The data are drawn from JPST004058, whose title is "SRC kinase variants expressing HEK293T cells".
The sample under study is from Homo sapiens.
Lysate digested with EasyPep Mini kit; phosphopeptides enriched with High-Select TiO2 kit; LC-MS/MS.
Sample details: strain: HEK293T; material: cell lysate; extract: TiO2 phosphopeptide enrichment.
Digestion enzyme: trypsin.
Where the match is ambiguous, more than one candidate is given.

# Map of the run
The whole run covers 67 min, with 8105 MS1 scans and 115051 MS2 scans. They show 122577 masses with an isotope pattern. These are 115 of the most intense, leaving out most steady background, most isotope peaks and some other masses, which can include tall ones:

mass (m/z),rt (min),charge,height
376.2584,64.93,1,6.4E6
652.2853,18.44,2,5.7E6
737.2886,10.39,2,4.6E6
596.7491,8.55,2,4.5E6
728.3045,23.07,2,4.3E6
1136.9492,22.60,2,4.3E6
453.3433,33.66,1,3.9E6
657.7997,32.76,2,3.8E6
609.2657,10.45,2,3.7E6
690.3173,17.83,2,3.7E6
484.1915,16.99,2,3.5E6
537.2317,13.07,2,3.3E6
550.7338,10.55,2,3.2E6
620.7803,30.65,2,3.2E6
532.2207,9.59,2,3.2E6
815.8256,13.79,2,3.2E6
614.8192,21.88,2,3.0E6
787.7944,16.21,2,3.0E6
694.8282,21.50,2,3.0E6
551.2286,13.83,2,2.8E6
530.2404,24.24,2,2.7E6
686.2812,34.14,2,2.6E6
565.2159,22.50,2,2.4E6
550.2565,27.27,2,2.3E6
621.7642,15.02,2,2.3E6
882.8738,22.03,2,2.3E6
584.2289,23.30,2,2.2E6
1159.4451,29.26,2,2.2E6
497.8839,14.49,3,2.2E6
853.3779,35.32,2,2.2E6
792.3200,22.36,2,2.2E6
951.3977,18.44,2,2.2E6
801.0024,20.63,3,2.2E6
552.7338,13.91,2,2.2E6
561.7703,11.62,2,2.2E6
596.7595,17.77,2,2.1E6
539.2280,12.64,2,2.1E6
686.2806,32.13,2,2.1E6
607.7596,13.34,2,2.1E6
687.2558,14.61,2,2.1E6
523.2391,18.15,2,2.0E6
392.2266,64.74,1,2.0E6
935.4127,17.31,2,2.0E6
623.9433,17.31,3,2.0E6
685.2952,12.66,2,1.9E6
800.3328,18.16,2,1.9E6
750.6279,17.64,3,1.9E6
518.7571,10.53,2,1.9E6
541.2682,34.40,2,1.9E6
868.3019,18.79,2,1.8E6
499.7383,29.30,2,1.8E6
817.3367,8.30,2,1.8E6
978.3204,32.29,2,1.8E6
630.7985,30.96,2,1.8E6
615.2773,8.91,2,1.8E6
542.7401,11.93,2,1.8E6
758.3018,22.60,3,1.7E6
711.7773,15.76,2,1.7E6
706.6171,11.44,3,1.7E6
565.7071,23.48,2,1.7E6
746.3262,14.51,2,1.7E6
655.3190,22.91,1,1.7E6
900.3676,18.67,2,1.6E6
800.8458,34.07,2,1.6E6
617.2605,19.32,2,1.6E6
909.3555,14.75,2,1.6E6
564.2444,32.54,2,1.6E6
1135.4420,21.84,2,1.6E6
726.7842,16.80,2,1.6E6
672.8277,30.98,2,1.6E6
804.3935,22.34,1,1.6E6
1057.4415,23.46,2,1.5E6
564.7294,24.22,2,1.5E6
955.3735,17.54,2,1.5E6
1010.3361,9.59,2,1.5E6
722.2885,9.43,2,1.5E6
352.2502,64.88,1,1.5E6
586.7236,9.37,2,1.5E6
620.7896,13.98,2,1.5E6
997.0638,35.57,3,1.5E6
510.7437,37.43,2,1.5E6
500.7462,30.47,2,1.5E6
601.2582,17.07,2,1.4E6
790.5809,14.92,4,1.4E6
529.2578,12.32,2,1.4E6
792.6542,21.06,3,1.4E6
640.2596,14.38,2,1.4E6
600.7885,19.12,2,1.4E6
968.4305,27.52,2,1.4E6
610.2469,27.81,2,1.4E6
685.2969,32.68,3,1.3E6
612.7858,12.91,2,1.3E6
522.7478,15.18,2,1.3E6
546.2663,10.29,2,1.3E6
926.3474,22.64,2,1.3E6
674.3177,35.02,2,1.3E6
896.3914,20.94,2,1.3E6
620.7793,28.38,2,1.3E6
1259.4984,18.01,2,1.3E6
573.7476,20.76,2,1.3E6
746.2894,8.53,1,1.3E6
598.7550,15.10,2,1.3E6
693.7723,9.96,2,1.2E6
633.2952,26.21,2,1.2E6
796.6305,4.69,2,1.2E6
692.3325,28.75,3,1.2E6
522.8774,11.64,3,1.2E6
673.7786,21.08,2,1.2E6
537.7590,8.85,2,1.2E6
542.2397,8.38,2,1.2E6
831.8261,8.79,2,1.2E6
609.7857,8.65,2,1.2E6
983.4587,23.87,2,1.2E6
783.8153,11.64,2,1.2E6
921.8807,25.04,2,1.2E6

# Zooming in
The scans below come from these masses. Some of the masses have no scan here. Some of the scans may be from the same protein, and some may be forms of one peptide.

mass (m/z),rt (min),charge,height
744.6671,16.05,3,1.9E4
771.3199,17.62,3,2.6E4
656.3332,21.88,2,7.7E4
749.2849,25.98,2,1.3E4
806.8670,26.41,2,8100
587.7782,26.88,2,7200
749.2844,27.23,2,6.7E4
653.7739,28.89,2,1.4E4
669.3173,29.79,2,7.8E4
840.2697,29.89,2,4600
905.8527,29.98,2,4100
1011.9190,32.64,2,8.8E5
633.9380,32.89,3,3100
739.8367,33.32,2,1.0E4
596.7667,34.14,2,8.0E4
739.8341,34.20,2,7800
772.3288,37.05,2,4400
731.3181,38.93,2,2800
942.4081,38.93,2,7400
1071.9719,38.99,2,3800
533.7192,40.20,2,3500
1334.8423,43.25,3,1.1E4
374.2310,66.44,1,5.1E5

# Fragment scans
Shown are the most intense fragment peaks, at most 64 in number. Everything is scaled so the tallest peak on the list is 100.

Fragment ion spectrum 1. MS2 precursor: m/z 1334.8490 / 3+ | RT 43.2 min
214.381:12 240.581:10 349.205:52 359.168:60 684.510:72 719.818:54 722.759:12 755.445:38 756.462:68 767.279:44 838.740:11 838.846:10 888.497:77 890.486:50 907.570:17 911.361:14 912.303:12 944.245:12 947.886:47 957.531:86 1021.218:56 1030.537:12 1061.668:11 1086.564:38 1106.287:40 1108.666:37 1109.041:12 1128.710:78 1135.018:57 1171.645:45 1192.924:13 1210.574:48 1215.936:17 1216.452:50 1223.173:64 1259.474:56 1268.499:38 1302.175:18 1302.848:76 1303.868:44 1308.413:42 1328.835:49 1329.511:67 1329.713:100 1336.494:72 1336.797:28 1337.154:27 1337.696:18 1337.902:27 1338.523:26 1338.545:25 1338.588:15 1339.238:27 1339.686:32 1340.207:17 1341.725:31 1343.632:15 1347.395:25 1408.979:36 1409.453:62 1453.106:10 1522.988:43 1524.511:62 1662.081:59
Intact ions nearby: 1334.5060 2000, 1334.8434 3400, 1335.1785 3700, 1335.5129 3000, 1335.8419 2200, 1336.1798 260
Interpreted peaks:
y7	755.445
y9	957.531
y10	1086.564
b11	1338.523
b26 2+	1522.988
p-NH3 3+	1328.835
Match: IDEPS[Phospho]TPYHSMMGDDEDAC[Carbamidomethyl]S[Phospho]DTEATEAMAPDILAR selected as M+1, 0.10; IDEPST[Phospho]PYHSMMGDDEDAC[Carbamidomethyl]S[Phospho]DTEATEAMAPDILAR selected as M+1, 0.10; IDEPSTPY[Phospho]HSMMGDDEDAC[Carbamidomethyl]S[Phospho]DTEATEAMAPDILAR selected as M+1, 0.05; IDEPS[Phospho]TPYHSMMGDDEDAC[Carbamidomethyl]SDT[Phospho]EATEAMAPDILAR selected as M+1, 0.05

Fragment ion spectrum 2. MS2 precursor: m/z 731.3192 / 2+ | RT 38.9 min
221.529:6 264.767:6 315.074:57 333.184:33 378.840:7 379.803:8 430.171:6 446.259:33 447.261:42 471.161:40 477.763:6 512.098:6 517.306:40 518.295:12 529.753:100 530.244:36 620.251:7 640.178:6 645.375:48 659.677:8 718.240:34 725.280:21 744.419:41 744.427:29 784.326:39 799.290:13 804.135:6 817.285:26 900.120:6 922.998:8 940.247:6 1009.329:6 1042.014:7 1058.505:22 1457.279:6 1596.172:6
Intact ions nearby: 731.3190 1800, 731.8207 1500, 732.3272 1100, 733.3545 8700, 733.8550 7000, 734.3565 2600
Interpreted peaks:
y3	333.184
y4	446.259
y5	517.306
y7	744.427
y9	1058.505
y9 2+	529.753
b6	817.285
b6-H2O	799.290
Match: [Gln->pyro-Glu]-QYEAY[Phospho]VQALEGK, 0.90

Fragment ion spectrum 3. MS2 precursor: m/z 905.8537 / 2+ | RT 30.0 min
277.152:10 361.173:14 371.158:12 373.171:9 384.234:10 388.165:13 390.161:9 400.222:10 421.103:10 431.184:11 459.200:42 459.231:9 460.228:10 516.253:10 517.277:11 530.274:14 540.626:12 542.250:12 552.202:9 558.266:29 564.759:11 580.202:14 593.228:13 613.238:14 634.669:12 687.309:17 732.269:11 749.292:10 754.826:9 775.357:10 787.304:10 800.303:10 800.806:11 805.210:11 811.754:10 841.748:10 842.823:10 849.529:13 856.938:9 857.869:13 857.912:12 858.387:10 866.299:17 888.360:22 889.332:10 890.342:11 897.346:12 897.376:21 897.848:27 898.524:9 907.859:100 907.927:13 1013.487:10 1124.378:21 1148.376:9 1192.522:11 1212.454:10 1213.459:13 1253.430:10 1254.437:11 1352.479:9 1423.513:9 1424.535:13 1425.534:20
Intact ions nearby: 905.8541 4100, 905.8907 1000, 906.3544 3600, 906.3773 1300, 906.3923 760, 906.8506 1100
Interpreted peaks:
y6	866.299
y8	1124.378
y9	1253.430
y10	1352.479
y11	1423.513
b3	388.165
b4	459.200
b5	558.266
b6	687.309
y3-H2O	373.171
a5	530.274
p-NH3 2+	897.346
y9 isotope	1254.437
Match: C[Carbamidomethyl]NIAVEEEY[Phospho]MTDEK, 0.80; C[Carbamidomethyl]NIAVEEEYMT[Phospho]DEK, 0.05

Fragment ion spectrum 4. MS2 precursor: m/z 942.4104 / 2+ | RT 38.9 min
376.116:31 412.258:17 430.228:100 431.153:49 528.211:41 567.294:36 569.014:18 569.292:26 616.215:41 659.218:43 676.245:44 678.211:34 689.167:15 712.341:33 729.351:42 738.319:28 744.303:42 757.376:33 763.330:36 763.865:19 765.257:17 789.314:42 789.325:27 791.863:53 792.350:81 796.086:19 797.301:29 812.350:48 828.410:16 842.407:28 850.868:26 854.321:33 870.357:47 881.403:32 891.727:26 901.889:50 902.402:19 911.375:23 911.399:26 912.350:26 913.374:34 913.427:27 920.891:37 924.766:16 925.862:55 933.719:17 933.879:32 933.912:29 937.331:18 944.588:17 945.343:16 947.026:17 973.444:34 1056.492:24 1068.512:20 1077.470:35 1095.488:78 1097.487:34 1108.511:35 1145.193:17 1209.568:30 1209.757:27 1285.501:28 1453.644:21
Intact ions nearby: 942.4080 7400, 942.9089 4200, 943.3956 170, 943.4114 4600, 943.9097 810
Interpreted peaks:
y4	430.228
y5	567.294
y7	911.375
y9	1095.488
y12	1453.644
y13 2+	791.863
b3	431.153
b5	676.245
b6	789.325
b7	902.402
b8	973.444
y9-H2O	1077.470
b5-NH3	659.218
b9-H2O	1056.492
p-NH3 2+	933.879
internal-DEM	376.116
internal-NILA	412.258
Match: WDEMNILATY[Phospho]HPADK, 0.60; WDEMNILAT[Phospho]YHPADK, 0.35

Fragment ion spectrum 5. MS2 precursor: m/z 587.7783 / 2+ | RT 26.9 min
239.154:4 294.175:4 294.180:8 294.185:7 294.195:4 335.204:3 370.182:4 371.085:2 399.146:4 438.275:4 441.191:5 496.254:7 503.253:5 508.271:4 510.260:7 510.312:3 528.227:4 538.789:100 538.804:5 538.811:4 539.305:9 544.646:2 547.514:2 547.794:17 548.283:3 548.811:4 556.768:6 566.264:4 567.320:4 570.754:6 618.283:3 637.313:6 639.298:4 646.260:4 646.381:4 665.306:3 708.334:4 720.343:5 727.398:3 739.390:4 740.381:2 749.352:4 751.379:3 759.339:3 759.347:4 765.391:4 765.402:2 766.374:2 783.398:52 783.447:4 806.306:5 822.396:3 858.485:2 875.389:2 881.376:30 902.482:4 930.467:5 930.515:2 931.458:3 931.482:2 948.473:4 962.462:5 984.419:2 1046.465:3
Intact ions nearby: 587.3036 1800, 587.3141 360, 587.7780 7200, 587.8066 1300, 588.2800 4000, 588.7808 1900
Interpreted peaks:
y2	294.180
y4	510.260
y5	639.298
y6	806.306
b5	665.306
b7	881.376
b7 2+	441.191
y6-H3PO4	708.334
b2-NH3	239.154
b4-H3PO4	438.275
b5-H3PO4	567.320
b7-H3PO4	783.398
b8-H3PO4	930.467
p-H3PO4 2+	538.789
Match: VRLS[Phospho]ETDFK, 0.99

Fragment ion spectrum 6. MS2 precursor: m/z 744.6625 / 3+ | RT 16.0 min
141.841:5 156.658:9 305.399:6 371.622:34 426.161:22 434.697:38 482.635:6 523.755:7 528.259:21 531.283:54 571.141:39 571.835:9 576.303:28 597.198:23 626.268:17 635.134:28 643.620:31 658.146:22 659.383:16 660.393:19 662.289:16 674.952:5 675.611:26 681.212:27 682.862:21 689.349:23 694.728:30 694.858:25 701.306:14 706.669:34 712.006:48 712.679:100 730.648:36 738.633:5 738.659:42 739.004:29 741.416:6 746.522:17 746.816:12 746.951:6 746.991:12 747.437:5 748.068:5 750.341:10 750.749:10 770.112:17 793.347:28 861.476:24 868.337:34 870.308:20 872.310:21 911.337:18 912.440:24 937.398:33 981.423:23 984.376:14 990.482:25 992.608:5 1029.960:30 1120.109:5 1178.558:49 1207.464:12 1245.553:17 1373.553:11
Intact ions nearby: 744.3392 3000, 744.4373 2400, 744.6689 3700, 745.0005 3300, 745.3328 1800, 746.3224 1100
Interpreted peaks:
y5	531.283
y6	659.383
y9	990.482
y11	1178.558
y17 2+	937.398
b6 2+	371.622
b7	870.308
p-H3PO4 3+	712.006
p-H2O 3+	738.659
Match: RDSS[Phospho]ESQLASTESDKPTTGR, 0.35; RDSSES[Phospho]QLASTESDKPTTGR, 0.30; RDS[Phospho]SESQLASTESDKPTTGR, 0.25

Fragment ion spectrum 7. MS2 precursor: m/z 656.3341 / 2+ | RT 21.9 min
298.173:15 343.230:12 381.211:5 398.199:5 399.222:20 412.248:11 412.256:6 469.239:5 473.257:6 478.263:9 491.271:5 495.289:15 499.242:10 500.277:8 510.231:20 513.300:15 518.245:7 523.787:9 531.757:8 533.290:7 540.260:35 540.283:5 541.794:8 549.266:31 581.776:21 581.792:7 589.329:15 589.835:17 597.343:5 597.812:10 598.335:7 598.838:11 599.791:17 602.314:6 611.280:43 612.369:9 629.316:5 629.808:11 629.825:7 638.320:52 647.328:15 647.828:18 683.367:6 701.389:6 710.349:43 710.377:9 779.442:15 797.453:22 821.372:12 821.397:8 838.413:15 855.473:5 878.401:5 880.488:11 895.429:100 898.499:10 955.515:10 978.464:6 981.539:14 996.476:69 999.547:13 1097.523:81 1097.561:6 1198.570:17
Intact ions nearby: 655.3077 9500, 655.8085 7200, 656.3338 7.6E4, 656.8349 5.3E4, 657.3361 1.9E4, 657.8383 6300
Interpreted peaks:
y3	343.230
y4	510.231
y5	611.280
y6	710.349
y7	838.413
y8	895.429
y9	996.476
y10	1097.523
y10 2+	549.266
y11	1198.570
y11 2+	599.791
b6	602.314
b7	701.389
y4-H3PO4	412.256
y5-H3PO4	513.300
y6-H3PO4	612.369
y7-NH3	821.372
y8-H3PO4	797.453
y8-NH3	878.401
y9-H3PO4	898.499
y9-H2O	978.464
y10-H3PO4	999.547
y10-H3PO4 2+	500.277
y10-H2O 2+	540.260
b3-H2O	298.173
b4-H2O	399.222
b7-H2O	683.367
p-H2O 2+	647.328
p-H2O 2+ isotope	647.828
Match: LTTTGQVTS[Phospho]PVK, 0.99

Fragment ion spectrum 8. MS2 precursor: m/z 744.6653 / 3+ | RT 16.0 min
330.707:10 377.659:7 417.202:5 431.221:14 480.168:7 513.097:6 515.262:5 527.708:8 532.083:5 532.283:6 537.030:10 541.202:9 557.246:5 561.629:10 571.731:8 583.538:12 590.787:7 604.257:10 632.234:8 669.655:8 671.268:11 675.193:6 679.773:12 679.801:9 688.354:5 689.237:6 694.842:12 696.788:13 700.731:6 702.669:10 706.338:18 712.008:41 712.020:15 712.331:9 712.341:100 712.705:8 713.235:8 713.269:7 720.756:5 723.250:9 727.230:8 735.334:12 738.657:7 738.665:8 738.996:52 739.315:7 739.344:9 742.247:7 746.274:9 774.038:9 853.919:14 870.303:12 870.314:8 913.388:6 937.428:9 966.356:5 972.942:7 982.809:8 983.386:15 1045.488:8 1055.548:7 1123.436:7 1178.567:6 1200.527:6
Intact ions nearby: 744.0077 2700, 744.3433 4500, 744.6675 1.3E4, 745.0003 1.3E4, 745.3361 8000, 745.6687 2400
Interpreted peaks:
y8 2+	431.221
y11	1178.567
y16 2+	853.919
y17 2+	937.428
b6	742.247
b7	870.303
b8	983.386
b9 2+	527.708
y4-NH3	417.202
b8-NH3	966.356
b10-H2O	1123.436
p-H3PO4 3+	712.008
p-H2O 3+	738.657
p-NH3 3+	738.996
p-H3PO4 3+ isotope	712.341
Match: RDSS[Phospho]ESQLASTESDKPTTGR, 0.55; RDS[Phospho]SESQLASTESDKPTTGR, 0.25; RDSSES[Phospho]QLASTESDKPTTGR, 0.05

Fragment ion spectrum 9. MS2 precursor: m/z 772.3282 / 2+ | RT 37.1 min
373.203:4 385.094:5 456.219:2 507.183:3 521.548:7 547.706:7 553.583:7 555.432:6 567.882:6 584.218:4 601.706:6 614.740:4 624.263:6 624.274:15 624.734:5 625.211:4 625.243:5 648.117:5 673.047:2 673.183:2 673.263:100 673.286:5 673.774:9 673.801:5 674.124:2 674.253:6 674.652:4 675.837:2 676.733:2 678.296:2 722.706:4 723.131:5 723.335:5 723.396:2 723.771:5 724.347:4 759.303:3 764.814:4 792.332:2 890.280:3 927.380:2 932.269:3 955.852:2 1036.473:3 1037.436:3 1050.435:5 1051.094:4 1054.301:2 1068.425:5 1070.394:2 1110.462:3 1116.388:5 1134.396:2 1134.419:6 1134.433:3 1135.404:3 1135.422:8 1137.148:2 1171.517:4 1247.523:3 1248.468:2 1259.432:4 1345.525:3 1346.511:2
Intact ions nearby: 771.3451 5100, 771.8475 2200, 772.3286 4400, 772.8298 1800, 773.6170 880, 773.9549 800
Interpreted peaks:
y10	1134.419
y11	1248.468
y11 2+	624.734
y12	1345.525
y12 2+	673.263
b9	1037.436
y12-H3PO4 2+	624.274
y13-H3PO4 2+	673.801
p-H3PO4 2+	723.335
y10 isotope	1135.422
Match: VVPNPFS[Phospho]ESGGDMK, 0.55; VVPNPFSES[Phospho]GGDMK, 0.40

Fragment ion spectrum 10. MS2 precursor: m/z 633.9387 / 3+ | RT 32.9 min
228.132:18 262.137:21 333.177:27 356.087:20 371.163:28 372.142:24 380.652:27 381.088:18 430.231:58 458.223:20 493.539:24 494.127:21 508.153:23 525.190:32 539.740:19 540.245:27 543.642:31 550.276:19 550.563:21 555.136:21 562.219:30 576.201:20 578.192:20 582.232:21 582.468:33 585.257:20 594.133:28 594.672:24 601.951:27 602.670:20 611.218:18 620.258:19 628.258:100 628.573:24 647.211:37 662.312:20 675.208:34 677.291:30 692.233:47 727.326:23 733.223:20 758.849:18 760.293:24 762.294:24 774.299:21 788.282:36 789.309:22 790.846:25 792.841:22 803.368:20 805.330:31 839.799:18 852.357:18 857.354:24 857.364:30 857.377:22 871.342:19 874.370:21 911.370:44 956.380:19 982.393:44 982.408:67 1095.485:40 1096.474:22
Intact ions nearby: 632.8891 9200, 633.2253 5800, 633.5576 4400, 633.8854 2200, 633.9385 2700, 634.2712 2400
Interpreted peaks:
y2	262.137
y3	333.177
y4	430.231
y7	911.370
y8	982.408
y9	1095.485
y14 2+	857.364
b4	578.192
b5	692.233
b6	805.330
y9-NH3 2+	539.740
y13-H2O 2+	790.846
b5-NH3	675.208
b6-NH3	788.282
p-NH3 3+	628.258
Match: WDEM[Oxidation]NILATY[Phospho]HPADK, 0.98

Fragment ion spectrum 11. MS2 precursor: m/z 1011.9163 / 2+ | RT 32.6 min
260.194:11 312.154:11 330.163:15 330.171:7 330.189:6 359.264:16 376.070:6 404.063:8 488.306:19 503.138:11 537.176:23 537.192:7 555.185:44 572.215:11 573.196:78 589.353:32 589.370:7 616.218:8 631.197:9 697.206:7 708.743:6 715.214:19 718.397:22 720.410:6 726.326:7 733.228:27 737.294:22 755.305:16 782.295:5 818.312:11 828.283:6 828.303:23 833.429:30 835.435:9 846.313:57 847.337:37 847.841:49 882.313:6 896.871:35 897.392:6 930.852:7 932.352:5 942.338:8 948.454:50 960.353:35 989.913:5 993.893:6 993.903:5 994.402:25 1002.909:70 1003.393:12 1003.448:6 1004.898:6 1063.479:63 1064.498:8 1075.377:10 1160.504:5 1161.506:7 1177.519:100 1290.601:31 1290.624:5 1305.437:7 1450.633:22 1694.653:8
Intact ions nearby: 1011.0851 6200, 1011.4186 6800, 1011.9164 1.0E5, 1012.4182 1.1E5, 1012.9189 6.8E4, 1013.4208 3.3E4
Interpreted peaks:
y2	260.194
y3	359.264
y4	488.306
y5	589.353
y6	718.397
y7	833.429
y8	948.454
y9	1063.479
y10	1177.519
y11	1290.601
y12	1450.633
y13 2+	847.337
y14 2+	896.871
b3	330.163
b4	573.196
b5	733.228
b6	846.313
b7	960.353
b8	1075.377
b10	1305.437
y10-NH3	1160.504
b3-H2O	312.154
b4-H2O	555.185
b5-H2O	715.214
b6-H2O	828.303
b7-H2O	942.338
a6	818.312
a7	932.352
p-H2O 2+	1002.909
p-NH3 2+	1003.393
internal-VY[Phospho]C[Carbamidomethyl]	503.138
internal-VY[Phospho]C[Carbamidomethyl]L	616.218
internal-Y[Phospho]C[Carbamidomethyl]LN	631.197
y13 2+ isotope	847.841
y10-NH3 isotope	1161.506
Match: ETVY[Phospho]C[Carbamidomethyl]LNDDDETEVLK, 0.99

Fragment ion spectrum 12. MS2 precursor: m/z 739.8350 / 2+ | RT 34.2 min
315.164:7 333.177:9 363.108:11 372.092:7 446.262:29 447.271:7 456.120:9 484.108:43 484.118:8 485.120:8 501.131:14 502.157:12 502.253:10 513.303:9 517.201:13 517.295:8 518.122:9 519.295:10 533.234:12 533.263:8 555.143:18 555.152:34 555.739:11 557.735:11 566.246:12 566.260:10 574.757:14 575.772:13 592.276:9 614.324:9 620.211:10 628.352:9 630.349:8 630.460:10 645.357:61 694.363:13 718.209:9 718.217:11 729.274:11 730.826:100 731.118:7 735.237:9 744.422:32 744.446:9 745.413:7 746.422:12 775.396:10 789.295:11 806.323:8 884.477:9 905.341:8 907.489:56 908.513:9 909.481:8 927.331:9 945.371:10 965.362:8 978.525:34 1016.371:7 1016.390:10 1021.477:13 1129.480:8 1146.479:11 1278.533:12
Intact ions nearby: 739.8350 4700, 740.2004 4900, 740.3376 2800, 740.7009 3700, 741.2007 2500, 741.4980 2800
Compared with scan 2, the neutral mass is about 17.03 Da heavier. Recurring here: that scan's y3, y4, y5 and y7.
Interpreted peaks:
y3	333.177
y4	446.262
y5	517.295
y6	645.357
y7	744.422
y8	907.489
y9	978.525
b2	372.092
b3	501.131
b5	735.237
b9	1146.479
y3-H2O	315.164
b3-NH3	484.108
b4-NH3	555.152
b5-NH3	718.209
b8-NH3	1016.371
p-H2O 2+	730.826
Match: QY[Phospho]EAYVQALEGK, 0.99

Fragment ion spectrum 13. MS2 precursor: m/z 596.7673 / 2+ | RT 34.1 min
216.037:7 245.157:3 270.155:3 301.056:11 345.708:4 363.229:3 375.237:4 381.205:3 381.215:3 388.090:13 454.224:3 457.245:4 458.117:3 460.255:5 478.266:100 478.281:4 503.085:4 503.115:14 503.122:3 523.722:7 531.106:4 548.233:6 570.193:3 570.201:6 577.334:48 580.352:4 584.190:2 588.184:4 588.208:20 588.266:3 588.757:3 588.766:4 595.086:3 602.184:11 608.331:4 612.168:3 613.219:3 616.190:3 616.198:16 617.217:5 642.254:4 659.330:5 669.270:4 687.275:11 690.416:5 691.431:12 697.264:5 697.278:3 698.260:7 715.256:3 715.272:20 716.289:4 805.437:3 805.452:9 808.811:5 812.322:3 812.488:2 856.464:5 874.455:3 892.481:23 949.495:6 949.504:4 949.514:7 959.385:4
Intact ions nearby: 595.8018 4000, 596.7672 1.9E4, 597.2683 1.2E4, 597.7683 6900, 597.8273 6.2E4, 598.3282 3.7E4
Interpreted peaks:
y3	381.215
y4	478.266
y5	577.334
y6	690.416
y6 2+	345.708
y7	805.452
y8	892.481
y9	949.495
b2	301.056
b3	388.090
b4	503.115
b5	616.198
b6	715.272
b7	812.322
b8	959.385
y4-H2O	460.255
y8-H2O	874.455
b6-H2O	697.264
a5	588.208
a6	687.275
p-NH3 2+	588.266
p-NH3 2+ isotope	588.766
Match: Y[Phospho]GSDIVPFSK, 0.99

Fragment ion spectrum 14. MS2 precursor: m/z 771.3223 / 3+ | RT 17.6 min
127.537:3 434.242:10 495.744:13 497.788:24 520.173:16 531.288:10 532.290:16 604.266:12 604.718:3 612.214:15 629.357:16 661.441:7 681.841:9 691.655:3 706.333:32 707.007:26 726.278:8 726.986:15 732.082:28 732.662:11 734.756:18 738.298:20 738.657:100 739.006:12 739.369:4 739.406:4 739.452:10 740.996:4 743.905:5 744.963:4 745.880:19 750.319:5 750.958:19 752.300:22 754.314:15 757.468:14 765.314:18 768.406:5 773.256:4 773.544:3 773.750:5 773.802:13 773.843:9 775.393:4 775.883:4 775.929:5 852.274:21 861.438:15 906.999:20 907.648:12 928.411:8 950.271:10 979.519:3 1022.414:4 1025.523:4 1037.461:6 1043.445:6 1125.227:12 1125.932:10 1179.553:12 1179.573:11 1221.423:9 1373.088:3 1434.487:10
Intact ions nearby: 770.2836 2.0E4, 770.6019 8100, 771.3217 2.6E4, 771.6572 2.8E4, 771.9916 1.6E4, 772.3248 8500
Interpreted peaks:
y4	434.242
y5	531.288
y8	861.438
y9 2+	495.744
y13 2+	681.841
y14 2+	745.880
b7	950.271
b10	1221.423
y17-H3PO4 2+	928.411
b7-H3PO4	852.274
b12-NH3	1434.487
p-H3PO4 3+	738.657
p-H2O 3+	765.314
Match: RDSS[Phospho]ES[Phospho]QLASTESDKPTTGR, 0.55; RDS[Phospho]S[Phospho]ESQLASTESDKPTTGR, 0.20; RDS[Phospho]SES[Phospho]QLASTESDKPTTGR, 0.15

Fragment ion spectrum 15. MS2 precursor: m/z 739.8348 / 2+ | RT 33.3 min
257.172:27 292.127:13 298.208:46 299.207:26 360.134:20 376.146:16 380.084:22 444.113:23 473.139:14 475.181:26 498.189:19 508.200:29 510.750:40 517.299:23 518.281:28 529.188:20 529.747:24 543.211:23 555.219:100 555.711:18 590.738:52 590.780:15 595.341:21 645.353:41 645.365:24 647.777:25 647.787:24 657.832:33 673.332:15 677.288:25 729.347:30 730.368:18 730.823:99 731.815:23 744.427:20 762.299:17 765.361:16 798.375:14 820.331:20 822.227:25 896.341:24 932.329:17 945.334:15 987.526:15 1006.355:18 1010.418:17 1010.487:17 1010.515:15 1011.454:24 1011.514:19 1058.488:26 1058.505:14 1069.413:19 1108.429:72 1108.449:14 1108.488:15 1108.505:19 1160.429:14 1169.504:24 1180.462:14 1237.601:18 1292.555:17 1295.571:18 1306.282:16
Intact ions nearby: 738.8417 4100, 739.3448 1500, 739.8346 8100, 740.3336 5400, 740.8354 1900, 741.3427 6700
Same precursor as scan 12. A modification may sit on another residue here, which would move the fragments between the two sites. Shared peaks include that scan's y5, y6 and y7.
Interpreted peaks:
y5	517.299
y6	645.353
y7	744.427
y9	1058.488
y9 2+	529.747
b2	292.127
b4-NH3	475.181
b7-NH3	945.334
p-H2O 2+	730.823
Match: QYEAY[Phospho]VQALEGK, 0.90

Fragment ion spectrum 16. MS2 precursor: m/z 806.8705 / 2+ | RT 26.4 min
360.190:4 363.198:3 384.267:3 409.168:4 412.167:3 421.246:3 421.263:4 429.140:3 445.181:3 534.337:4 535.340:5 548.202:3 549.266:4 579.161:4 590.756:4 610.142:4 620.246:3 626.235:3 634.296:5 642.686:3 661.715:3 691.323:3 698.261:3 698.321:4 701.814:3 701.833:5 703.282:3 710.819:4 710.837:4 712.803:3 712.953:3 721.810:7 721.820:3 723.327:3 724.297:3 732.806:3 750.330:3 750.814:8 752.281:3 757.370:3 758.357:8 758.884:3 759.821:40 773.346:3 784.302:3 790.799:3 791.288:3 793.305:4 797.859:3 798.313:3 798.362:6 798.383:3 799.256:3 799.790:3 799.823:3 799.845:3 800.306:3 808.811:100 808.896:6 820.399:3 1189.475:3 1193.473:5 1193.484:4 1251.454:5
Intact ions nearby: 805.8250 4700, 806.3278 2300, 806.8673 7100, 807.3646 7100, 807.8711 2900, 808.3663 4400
Interpreted peaks:
y11 2+	721.810
y12 2+	750.330
b4	421.263
b5	534.337
y11-H2O 2+	712.803
p-H2O 2+	797.859
p-NH3 2+	798.362
Match: LGHILEY[Phospho]NTETDK, 0.70; LGHILEYNT[Phospho]ETDK, 0.10; LGHILEYNTET[Phospho]DK, 0.10

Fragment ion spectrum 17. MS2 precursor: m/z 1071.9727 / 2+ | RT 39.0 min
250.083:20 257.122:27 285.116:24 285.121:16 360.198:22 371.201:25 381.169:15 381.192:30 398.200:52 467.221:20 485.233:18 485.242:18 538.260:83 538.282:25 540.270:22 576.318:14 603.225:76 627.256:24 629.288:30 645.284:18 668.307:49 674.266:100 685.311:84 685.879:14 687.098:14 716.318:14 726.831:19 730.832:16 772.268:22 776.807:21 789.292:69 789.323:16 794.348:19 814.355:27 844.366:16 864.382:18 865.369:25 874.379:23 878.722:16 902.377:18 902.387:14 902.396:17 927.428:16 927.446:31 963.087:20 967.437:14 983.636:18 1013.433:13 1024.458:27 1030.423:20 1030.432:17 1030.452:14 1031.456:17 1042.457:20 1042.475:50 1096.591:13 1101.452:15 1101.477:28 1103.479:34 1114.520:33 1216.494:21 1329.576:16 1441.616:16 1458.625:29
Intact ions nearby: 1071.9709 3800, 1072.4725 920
Interpreted peaks: none
Match: not identified

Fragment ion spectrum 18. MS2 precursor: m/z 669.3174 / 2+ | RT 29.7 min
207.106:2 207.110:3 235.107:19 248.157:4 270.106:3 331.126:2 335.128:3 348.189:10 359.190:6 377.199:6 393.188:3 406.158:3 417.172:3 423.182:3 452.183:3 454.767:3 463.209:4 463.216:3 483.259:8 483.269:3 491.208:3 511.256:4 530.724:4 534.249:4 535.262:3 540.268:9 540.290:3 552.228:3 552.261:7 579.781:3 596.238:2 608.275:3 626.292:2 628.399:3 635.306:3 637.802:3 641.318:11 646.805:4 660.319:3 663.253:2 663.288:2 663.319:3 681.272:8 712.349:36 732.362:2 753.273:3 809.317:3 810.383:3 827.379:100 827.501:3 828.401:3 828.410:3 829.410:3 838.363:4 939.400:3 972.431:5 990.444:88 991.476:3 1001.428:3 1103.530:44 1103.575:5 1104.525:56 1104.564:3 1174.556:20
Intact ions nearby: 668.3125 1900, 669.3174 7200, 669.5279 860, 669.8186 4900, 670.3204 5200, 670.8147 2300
Interpreted peaks:
y2	248.157
y3	377.199
y4	540.268
y5	641.318
y6	712.349
y7	827.379
y8	990.444
y9	1103.530
y9 2+	552.261
y10	1174.556
b2	235.107
b3	348.189
b4	511.256
b5	626.292
y3-H2O	359.190
y8-H2O	972.431
b5-H2O	608.275
a2	207.110
a4	483.259
p-H2O 2+	660.319
internal-ALYD	463.216
y9 isotope	1104.525
Match: YALYDATYETK, 0.99

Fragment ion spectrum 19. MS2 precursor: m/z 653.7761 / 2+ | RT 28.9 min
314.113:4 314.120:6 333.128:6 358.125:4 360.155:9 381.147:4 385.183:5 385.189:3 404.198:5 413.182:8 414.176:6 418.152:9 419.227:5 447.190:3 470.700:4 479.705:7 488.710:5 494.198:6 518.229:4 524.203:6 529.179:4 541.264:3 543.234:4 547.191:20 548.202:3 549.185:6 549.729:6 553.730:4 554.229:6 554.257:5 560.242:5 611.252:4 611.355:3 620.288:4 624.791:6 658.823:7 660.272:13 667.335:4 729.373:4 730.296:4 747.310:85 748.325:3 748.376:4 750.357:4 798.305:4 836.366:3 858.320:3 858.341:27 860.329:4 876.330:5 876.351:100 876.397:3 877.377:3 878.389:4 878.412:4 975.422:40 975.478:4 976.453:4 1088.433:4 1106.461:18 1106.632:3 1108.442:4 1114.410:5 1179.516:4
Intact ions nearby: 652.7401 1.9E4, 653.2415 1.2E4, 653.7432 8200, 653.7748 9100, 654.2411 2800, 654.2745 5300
Interpreted peaks:
y2	418.152
y3	547.191
y4	660.272
y5	747.310
y6	876.351
y7	975.422
y8	1106.461
y8 2+	553.730
b5	560.242
y3-H2O	529.179
y6-H2O	858.341
y7-NH3 2+	479.705
y8-H2O	1088.433
b3-H2O	314.120
b4-H2O	413.182
b9-H2O	1114.410
internal-MVES	447.190
Match: EAMVESIEY[Phospho]R, 0.99

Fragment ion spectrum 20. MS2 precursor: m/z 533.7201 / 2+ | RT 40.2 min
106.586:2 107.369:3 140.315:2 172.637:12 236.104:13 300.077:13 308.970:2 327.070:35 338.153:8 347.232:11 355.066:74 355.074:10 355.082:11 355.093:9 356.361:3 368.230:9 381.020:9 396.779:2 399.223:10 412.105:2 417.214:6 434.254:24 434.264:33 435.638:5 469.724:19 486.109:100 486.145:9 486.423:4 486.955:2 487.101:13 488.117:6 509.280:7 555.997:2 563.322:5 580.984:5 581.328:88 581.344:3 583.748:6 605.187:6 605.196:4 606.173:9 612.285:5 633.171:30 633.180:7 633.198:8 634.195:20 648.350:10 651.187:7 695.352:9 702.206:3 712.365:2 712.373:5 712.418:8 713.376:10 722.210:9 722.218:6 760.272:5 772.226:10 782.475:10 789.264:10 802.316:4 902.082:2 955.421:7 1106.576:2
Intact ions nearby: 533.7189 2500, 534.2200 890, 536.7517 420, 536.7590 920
Interpreted peaks:
y3	347.232
y4	434.264
y5	581.328
y6	712.373
b2	355.066
b3	486.109
b4	633.180
y5-H2O	563.322
y6-NH3	695.352
b5-H2O	702.206
a2	327.070
a4	605.187
Match: [Gln->pyro-Glu]-QY[Phospho]MFSSLK, 0.99

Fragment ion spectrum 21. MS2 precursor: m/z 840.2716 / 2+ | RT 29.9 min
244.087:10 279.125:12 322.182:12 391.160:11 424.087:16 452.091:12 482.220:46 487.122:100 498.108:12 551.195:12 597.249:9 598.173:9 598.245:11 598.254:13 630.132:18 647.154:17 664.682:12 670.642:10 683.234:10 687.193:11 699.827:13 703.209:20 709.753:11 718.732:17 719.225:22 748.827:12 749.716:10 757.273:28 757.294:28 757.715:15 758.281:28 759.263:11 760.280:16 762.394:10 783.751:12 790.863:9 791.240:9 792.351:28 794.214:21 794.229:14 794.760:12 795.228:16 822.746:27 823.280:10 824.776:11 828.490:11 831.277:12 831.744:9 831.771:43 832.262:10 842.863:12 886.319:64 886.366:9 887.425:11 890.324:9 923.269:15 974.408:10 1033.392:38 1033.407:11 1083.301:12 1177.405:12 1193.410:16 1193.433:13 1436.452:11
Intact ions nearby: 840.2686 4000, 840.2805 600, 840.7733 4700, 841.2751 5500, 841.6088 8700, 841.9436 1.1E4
Interpreted peaks:
y3	482.220
y4	597.249
y5	757.273
y6	886.319
y7	1033.392
y8	1193.410
y9	1436.452
y9 2+	718.732
b3	487.122
b4	647.154
b5	794.229
b6	923.269
b7	1083.301
b4-NH3	630.132
p-H2O 2+	831.277
Match: DQY[Phospho]C[Carbamidomethyl]FEC[Carbamidomethyl]DC[Carbamidomethyl]FR, 0.99

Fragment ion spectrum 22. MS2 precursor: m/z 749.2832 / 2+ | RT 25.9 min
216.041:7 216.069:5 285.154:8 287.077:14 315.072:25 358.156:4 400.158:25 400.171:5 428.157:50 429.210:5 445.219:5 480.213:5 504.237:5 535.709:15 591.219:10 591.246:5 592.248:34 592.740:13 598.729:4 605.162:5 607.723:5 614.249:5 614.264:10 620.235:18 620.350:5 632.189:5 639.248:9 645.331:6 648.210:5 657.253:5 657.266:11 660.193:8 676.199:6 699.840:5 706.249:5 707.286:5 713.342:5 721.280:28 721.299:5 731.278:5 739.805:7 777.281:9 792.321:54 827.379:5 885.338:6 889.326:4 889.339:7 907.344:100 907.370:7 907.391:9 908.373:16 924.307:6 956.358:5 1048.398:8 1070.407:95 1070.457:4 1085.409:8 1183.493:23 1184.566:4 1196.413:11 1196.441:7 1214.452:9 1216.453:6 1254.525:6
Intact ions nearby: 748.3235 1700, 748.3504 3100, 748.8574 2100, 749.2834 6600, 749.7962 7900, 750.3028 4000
Interpreted peaks:
y4	620.235
y5	721.280
y6	792.321
y7	907.344
y8	1070.407
y8 2+	535.709
y9	1183.493
y9 2+	592.248
y10	1254.525
b2	315.072
b3	428.157
b4	591.219
b5	706.249
b6	777.281
y7-H2O	889.339
a1	216.041
a2	287.077
a3	400.158
Match: Y[Phospho]ALYDATY[Phospho]ETK, 0.99

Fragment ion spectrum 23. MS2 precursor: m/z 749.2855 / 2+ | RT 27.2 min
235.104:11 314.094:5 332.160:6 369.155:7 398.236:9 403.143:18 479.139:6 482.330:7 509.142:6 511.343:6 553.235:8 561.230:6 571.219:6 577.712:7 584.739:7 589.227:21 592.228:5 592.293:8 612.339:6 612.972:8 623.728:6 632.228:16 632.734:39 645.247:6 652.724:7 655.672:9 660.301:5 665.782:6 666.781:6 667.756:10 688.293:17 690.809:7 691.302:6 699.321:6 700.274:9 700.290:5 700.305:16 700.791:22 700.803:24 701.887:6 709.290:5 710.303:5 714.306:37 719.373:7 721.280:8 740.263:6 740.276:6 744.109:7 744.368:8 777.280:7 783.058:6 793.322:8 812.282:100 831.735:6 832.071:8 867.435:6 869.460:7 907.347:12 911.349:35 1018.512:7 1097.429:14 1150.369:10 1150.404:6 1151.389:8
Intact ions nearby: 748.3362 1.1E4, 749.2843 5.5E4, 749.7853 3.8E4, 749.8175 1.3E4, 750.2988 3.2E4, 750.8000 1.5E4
The same precursor as scan 22. A modification may sit on another residue here, which would move the fragments between the two sites. Shared peaks include that scan's b6, y5 and y7.
Interpreted peaks:
y5	721.280
y7	907.347
y8	1150.369
y9 2+	632.228
y10 2+	667.756
b2	235.104
b6	777.280
y9-NH3 2+	623.728
p-H3PO4 2+	700.290
p-H2O 2+	740.276
Match: YALY[Phospho]DATY[Phospho]ETK, 0.80

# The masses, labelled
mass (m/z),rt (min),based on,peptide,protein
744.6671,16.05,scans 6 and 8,RDSS[Phospho]ESQLASTESDKPTTGR (site uncertain),ARK2N
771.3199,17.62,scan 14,RDSS[Phospho]ES[Phospho]QLASTESDKPTTGR (site uncertain),ARK2N
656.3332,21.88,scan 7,LTTTGQVTS[Phospho]PVK,LIG3
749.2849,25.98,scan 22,Y[Phospho]ALYDATY[Phospho]ETK,CFL1 (or a close relative)
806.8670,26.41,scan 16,LGHILEY[Phospho]NTETDK (site uncertain),KLHL7
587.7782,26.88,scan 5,VRLS[Phospho]ETDFK,WTAP
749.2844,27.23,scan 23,YALY[Phospho]DATY[Phospho]ETK (uncertain),"CFL1 (or a close relative), if the peptide is right"
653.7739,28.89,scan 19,EAMVESIEY[Phospho]R,PLA2G4A
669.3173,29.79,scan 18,YALYDATYETK,CFL1 (or a close relative)
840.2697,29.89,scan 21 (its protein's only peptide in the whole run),DQY[Phospho]C[Carbamidomethyl]FEC[Carbamidomethyl]DC[Carbamidomethyl]FR,SMYD3 (rests on one peptide)
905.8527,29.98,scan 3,C[Carbamidomethyl]NIAVEEEY[Phospho]MTDEK (site uncertain),NCOA7
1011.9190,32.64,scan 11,ETVY[Phospho]C[Carbamidomethyl]LNDDDETEVLK,XRCC5
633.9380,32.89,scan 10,WDEM[Oxidation]NILATY[Phospho]HPADK,PPP1R2
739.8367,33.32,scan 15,QYEAY[Phospho]VQALEGK,WTAP
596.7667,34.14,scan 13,Y[Phospho]GSDIVPFSK,XRCC5
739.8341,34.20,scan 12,QY[Phospho]EAYVQALEGK,WTAP
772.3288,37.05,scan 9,VVPNPFS[Phospho]ESGGDMK (site uncertain),LIG3
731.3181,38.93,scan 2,[Gln->pyro-Glu]-QYEAY[Phospho]VQALEGK,WTAP
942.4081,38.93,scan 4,WDEMNILATY[Phospho]HPADK (site uncertain),PPP1R2
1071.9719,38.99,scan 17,not assigned,-
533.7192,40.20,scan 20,[Gln->pyro-Glu]-QY[Phospho]MFSSLK,XRCC5
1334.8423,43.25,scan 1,IDEPS[Phospho]TPYHSMMGDDEDAC[Carbamidomethyl]S[Phospho]DTEATEAMAPDILAR selected as M+1 (only a guess),"PPP1R2, if the peptide is right"
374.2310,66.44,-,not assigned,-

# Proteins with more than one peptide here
- Scans 2, 5, 12 and 15: 2 peptides of Pre-mRNA-splicing regulator WTAP (WTAP, Q15007). These scans cover residues 11-19 and 32-43 of its 396 residues.
- Scans 7 and 9: 2 peptides of DNA ligase 3 (LIG3, P49916). These scans cover residues 122-135 and 202-213 of its 1009 residues.
- Scans 11, 13 and 20: 3 peptides of X-ray repair cross-complementing protein 5 (XRCC5, P13010). These scans cover residues 292-307, 316-325 and 432-439 of its 732 residues.